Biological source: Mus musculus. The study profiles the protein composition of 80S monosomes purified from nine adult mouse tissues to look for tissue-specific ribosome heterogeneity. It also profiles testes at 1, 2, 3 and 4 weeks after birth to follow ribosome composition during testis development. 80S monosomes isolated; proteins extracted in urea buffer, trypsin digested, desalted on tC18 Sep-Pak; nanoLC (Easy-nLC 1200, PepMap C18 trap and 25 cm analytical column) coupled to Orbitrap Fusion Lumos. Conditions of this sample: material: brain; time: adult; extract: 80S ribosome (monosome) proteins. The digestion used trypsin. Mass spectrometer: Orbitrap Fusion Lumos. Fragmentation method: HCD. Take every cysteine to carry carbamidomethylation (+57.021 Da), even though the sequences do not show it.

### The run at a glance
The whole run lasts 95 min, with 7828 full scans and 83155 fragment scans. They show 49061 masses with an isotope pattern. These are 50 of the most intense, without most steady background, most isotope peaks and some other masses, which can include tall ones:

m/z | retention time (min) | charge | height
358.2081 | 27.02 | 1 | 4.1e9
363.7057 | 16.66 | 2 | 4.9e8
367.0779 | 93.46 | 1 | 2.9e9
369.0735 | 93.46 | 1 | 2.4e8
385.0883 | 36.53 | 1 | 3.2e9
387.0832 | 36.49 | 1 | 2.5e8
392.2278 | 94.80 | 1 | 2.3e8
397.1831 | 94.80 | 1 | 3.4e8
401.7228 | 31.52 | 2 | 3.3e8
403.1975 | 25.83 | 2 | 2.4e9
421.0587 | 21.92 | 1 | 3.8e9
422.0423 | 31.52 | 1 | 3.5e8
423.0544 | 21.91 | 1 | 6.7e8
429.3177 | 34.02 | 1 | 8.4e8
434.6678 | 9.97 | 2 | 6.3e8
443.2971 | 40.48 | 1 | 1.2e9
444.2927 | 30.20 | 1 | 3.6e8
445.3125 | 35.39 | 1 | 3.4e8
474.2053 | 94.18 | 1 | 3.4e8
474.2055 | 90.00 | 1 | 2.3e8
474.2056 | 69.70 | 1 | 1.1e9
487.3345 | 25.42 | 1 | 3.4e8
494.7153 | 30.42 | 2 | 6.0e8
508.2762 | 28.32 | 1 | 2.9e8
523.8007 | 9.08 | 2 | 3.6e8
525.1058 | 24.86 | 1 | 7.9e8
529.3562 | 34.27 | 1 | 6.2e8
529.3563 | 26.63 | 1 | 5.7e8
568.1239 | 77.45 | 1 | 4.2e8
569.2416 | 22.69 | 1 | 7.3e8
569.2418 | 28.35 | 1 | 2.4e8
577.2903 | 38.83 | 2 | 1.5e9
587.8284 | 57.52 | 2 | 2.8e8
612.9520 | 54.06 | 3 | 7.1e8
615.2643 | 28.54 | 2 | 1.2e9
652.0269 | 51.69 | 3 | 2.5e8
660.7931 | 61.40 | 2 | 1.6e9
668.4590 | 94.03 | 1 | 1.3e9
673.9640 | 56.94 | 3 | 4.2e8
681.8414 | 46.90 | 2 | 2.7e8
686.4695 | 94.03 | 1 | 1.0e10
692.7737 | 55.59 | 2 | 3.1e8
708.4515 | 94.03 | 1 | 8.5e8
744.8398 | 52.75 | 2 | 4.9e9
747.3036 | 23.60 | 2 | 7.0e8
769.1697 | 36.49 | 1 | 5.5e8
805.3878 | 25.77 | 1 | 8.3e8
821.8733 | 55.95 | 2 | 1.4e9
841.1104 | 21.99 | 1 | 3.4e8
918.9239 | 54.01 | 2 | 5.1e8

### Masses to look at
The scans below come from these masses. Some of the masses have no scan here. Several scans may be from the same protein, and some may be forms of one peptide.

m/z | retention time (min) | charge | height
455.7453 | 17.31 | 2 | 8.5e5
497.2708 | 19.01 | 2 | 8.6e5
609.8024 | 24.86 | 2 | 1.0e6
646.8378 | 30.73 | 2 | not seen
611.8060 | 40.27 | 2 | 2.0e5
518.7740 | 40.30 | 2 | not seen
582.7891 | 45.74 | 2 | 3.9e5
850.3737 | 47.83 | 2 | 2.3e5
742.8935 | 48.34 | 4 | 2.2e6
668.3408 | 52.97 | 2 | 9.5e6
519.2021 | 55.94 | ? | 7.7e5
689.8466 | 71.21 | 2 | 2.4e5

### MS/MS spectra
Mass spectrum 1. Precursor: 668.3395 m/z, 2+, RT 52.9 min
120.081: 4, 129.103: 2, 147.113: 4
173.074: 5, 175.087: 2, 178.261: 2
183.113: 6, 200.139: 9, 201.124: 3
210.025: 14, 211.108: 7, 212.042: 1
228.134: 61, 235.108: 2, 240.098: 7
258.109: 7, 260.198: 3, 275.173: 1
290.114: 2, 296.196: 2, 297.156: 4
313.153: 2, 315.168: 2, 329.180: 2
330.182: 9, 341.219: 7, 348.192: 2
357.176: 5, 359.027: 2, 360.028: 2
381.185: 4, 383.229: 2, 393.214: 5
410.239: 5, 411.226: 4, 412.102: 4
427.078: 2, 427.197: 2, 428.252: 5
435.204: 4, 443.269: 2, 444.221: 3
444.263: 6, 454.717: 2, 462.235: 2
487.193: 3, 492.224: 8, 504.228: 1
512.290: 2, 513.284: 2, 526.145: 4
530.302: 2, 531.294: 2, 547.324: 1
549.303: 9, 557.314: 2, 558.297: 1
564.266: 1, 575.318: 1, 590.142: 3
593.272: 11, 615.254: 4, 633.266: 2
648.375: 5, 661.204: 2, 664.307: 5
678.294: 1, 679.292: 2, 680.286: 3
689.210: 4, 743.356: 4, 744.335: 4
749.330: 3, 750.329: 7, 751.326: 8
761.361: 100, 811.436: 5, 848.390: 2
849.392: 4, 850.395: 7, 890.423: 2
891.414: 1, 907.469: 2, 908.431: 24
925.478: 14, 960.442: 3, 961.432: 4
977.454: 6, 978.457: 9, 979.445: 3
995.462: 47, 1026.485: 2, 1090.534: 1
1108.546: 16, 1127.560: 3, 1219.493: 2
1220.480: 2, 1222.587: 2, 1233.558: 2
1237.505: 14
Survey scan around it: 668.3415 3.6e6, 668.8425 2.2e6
Match: LNISFPATGCQK - very high
Fragment matches: F immonium (120.081); y1-H2O (129.103); y1 (147.113); int. IS-H2O (183.113); a2 (200.139); int. IS (201.124); b2-NH3 (211.108); b2 (228.134); int. SF (235.108); y2 (275.173); int. NIS-H2O (297.156); int. NIS (315.168); int. ISF-H2O (330.182); b3 (341.219); int. ISF (348.192); y7++ (381.185); b4-H2O (410.239); b4-NH3 (411.226); b4 (428.252); y3 (435.204); y8++ (454.717); int. NISF (462.235); y4 (492.224); a5 (547.324); b5-H2O (557.314); b5-NH3 (558.297); b5 (575.318); y5 (593.272); int. PATGCQ (615.254); y6 (664.307); y7-H2O (743.356); y7-NH3 (744.335); y7 (761.361); y8-H2O (890.423); y8 (908.431); y9-H2O (977.454); y9 (995.462); y10-H2O (1090.534); y10 (1108.546); y11 (1222.587)

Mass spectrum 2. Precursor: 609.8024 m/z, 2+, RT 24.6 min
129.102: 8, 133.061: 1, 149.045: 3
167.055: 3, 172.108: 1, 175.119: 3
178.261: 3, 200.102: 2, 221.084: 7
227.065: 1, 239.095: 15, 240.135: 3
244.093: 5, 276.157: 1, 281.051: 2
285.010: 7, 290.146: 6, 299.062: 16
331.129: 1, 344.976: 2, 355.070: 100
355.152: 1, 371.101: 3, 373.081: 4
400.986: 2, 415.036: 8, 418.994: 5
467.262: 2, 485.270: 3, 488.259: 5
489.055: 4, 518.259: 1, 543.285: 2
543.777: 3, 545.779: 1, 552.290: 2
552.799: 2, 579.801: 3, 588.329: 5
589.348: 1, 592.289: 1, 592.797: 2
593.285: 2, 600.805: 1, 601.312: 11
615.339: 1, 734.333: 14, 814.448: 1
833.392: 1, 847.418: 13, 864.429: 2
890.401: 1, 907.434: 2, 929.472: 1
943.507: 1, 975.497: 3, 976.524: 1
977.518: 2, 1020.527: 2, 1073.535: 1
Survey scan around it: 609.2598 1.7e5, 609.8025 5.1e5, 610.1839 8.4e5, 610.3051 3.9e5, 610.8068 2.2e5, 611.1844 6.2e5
Match: DQKLSELDDR - very high
Fragment matches: y1 (175.119); b2-NH3 (227.065); b2 (244.093); y2 (290.146); b4-H2O (467.262); b4 (485.270); y8++ (488.259); y4 (518.259); y9-H2O++ (543.285); y9-NH3++ (543.777); y9++ (552.290); y6 (734.333); y7 (847.418)

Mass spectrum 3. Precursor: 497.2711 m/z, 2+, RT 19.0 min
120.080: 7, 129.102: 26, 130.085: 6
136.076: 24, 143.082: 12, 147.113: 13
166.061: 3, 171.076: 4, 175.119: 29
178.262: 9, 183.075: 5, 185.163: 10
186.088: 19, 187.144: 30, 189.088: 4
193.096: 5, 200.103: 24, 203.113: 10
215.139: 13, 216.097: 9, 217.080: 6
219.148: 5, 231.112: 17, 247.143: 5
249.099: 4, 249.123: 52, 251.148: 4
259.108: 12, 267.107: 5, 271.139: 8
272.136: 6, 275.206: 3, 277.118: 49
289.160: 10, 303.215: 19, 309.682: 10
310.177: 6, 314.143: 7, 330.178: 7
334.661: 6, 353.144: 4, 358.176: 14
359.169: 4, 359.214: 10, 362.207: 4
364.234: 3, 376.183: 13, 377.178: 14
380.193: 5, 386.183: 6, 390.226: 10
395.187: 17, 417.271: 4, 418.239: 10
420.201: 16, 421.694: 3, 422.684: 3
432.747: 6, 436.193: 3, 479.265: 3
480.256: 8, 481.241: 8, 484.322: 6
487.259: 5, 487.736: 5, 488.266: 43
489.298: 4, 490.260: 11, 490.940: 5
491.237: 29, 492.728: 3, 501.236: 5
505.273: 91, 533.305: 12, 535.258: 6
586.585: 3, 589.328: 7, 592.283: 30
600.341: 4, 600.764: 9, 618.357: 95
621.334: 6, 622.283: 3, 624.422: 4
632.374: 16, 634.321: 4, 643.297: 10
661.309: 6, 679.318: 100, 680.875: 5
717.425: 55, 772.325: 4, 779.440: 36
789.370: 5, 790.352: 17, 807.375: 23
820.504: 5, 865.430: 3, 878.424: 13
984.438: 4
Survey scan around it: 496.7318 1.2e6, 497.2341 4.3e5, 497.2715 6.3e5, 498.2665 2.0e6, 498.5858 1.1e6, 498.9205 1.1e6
Match: EFVISDRK - very high
Fragment matches: F immonium (120.080); y1-H2O (129.102); y1-NH3 (130.085); y1 (147.113); a2 (249.123); b2-H2O (259.108); b2 (277.118); y2 (303.215); y5++ (309.682); b3-H2O (358.176); int. SDR (359.169); y6++ (359.214); b3 (376.183); y3 (418.239); y7++ (432.747); y4-H2O (487.259); parent-H2O++ (488.266); y4 (505.273); y5-H2O (600.341); y5 (618.357); y6 (717.425)

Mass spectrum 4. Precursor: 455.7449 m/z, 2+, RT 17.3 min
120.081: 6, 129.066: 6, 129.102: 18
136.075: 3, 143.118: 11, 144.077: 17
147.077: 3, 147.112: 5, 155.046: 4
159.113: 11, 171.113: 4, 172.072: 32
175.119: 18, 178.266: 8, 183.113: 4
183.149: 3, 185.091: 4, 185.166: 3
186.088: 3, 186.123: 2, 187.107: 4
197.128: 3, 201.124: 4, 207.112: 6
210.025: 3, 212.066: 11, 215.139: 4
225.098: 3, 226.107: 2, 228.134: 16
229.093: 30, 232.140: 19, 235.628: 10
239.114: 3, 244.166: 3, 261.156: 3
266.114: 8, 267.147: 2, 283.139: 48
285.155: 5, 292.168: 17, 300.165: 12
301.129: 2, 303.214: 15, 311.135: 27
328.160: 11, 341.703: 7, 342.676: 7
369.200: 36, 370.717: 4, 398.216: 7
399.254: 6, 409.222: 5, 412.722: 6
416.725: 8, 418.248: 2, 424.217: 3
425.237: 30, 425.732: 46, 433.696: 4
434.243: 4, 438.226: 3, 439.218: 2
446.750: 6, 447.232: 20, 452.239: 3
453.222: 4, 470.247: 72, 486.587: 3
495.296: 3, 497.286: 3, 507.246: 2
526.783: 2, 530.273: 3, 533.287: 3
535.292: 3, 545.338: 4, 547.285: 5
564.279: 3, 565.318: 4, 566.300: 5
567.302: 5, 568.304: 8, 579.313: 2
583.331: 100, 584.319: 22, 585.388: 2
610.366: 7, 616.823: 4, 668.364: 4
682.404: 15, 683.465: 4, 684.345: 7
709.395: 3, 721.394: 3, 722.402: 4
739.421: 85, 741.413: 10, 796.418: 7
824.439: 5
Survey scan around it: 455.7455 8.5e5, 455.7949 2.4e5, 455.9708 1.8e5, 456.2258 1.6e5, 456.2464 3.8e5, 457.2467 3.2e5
Match: [+43.0058]-QGVLTHGR - moderate
Fragment matches: a1 (144.077); b1 (172.072); y1 (175.119); int. LT-H2O (197.128); b2-NH3 (212.066); int. LT (215.139); b2 (229.093); y2 (232.140); y4++ (235.628); int. TH (239.114); y5++ (292.168); a3 (300.165); b3-NH3 (311.135); b3 (328.160); y6++ (341.703); y3 (369.200); int. LTHG (409.222); b4-NH3 (424.217); parent-NH3++ (447.232); y4-H2O (452.239); y4-NH3 (453.222); y4 (470.247); y5-H2O (565.318); y5-NH3 (566.300); y5 (583.331); y6 (682.404); y7 (739.421)

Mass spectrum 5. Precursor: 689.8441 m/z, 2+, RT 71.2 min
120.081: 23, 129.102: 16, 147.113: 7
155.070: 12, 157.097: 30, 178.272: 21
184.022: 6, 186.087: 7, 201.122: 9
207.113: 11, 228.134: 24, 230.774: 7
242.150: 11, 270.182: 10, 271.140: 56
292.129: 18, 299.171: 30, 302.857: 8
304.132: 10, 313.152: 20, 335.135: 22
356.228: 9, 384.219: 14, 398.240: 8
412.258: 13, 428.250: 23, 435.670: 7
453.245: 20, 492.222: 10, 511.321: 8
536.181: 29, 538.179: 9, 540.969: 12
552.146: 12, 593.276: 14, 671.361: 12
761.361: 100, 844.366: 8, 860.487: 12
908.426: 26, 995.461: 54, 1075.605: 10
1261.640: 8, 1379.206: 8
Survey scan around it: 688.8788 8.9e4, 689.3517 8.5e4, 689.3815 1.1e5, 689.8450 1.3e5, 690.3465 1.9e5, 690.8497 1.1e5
Compared with scan 1, the neutral mass is about 43.01 Da heavier. Shared peaks include that scan's y1, y4, y5, y7, y8 and y9. Moved by the same mass: scan 1's b2 to 271.140, b3 to 384.219.
Match: [+43.0058]-LNISFPATGCQK - high
Fragment matches: F immonium (120.081); a1 (129.102); y1 (147.113); b1 (157.097); int. IS (201.122); int. NI (228.134); b2 (271.140); a3 (356.228); b3 (384.219); b4-H2O (453.245); y4 (492.222); y5 (593.276); y7 (761.361); y8 (908.426); y9 (995.461)

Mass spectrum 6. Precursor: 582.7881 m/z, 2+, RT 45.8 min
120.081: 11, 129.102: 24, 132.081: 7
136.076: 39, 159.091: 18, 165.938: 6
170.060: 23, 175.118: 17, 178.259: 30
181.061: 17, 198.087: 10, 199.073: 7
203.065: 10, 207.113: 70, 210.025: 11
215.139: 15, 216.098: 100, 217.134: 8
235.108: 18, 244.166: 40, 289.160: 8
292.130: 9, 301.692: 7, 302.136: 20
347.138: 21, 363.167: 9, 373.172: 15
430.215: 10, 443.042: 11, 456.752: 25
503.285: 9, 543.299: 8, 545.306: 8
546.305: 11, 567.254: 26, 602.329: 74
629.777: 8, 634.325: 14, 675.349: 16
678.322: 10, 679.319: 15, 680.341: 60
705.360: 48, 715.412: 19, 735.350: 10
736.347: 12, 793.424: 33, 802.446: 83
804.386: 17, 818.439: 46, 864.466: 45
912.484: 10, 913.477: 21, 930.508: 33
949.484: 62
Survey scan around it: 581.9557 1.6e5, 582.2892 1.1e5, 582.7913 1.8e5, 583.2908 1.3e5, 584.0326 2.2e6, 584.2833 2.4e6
Match: SQMLAMNIEK - very high
Fragment matches: y1-H2O (129.102); b2-H2O (198.087); b2-NH3 (199.073); b2 (216.098); b3 (347.138); int. LAMN (430.215); y4 (503.285); y5 (634.325); y6 (705.360); y7 (818.439); y8 (949.484)

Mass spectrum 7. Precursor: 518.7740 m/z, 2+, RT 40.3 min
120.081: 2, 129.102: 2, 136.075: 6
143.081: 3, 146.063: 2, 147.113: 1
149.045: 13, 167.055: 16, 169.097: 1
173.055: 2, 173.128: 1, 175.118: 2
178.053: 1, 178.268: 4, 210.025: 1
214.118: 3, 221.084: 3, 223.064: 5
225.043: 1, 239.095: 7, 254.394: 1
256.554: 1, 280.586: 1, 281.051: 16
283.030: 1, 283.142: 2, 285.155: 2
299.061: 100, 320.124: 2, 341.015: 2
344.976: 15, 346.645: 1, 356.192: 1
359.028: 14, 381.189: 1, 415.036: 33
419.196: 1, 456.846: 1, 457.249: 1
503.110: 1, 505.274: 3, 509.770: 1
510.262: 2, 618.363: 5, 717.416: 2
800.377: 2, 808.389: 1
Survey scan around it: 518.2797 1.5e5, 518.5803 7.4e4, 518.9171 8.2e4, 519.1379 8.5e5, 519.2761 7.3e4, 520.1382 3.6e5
Match: [+43.0058]-EFVISDRK - low
Fragment matches: F immonium (120.081); y1-H2O (129.102); y1 (147.113); b1 (173.055); b2 (320.124); b3 (419.196); y4 (505.274); parent-H2O++ (509.770); parent-NH3++ (510.262); y5 (618.363); y6 (717.416)

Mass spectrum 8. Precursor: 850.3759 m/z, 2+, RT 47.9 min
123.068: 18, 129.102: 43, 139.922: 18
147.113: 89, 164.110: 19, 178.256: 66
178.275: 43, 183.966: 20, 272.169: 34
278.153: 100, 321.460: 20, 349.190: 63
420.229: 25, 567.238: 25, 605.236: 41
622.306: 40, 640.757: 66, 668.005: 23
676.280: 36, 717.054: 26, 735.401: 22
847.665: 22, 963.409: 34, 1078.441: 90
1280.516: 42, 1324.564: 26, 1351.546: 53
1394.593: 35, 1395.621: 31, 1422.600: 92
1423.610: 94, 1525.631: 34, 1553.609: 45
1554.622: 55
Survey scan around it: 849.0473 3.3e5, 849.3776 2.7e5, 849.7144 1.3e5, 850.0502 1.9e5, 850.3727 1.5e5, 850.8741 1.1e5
Match: AEQAERYDDMAAAMK - very high
Fragment matches: y1-H2O (129.102); y1 (147.113); y2 (278.153); y3 (349.190); y4 (420.229); b10++ (605.236); y6 (622.306); b11++ (640.757); b12++ (676.280); b8 (963.409); b9 (1078.441); b11 (1280.516); b12 (1351.546); a13 (1394.593); b13 (1422.600); b13 13C (1423.610); a14 (1525.631); b14 (1553.609); b14 13C (1554.622)

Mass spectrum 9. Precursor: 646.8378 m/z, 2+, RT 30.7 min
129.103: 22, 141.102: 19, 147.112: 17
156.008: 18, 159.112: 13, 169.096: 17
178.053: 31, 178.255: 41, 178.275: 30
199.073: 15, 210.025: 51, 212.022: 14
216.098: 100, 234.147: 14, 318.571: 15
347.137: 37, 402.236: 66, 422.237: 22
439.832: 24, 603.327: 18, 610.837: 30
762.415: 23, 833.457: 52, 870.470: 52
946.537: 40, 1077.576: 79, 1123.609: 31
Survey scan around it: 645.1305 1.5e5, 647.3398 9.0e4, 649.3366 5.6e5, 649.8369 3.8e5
Compared with scan 6, this peptide measures about 128.10 Da heavier. Shared peaks include scan 6's b2 and b3. Shifted by that mass: scan 6's y5 to 762.415 (y6 here), y6 to 833.457 (y7 here), y7 to 946.537 (y8 here), y8 to 1077.576 (y9 here).
Match: SQMLAMNIEKK - very high
Fragment matches: y1-H2O (129.103); y1 (147.112); b2-NH3 (199.073); b2 (216.098); b3 (347.137); y10++ (603.327); y6 (762.415); y7 (833.457); y8 (946.537); y9 (1077.576)

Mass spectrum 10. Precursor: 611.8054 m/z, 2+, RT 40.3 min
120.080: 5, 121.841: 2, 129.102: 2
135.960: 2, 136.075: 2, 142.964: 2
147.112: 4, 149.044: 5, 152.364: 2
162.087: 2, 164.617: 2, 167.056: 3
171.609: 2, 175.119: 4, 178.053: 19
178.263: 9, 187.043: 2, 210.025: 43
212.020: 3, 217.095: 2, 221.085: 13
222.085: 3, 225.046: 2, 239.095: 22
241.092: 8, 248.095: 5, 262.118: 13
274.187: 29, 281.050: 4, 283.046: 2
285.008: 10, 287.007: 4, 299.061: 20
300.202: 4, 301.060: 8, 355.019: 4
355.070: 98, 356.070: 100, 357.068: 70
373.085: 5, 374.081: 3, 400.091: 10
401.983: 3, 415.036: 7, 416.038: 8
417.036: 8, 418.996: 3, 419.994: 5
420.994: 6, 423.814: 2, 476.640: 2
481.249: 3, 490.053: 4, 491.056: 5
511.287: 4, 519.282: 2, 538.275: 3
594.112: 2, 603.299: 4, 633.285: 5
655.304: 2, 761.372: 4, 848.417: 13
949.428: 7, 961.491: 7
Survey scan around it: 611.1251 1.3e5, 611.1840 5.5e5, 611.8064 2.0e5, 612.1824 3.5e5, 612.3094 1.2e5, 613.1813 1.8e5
Match: FNLSKEDDVR - high
Fragment matches: F immonium (120.080); y1 (175.119); b2 (262.118); y2 (274.187); y8++ (481.249); y9++ (538.275); parent-NH3++ (603.299); y5 (633.285); y6 (761.372); y7 (848.417); b8 (949.428); y8 (961.491)

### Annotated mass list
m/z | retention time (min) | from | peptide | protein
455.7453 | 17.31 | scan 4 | [+43.0058]-QGVLTHGR (uncertain) | Rps6, if the peptide is right
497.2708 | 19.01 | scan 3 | EFVISDRK | Cotl1
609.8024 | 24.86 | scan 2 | DQKLSELDDR | Vamp2 (or a close relative)
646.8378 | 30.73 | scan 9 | SQMLAMNIEKK | Eif3e
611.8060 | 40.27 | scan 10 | FNLSKEDDVR | Rps6
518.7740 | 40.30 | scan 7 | [+43.0058]-EFVISDRK (only a guess) | Cotl1, if the peptide is right
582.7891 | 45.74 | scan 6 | SQMLAMNIEK | Eif3e
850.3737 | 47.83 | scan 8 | AEQAERYDDMAAAMK | Ywhab (or a close relative)
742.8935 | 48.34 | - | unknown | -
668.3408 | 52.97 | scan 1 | LNISFPATGCQK | Rps6
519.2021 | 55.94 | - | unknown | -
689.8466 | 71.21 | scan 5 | [+43.0058]-LNISFPATGCQK | Rps6

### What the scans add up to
- Scans 1, 5 and 10: 2 peptides of Small ribosomal subunit protein eS6 (Rps6, P62754). These scans cover residues 3-14 and 145-154 of its 249 residues. Scan 4 may belong here too.
- Scans 6 and 9: 2 peptides of Eukaryotic translation initiation factor 3 subunit E (Eif3e, P60229). These scans cover residues 415-425 of its 445 residues.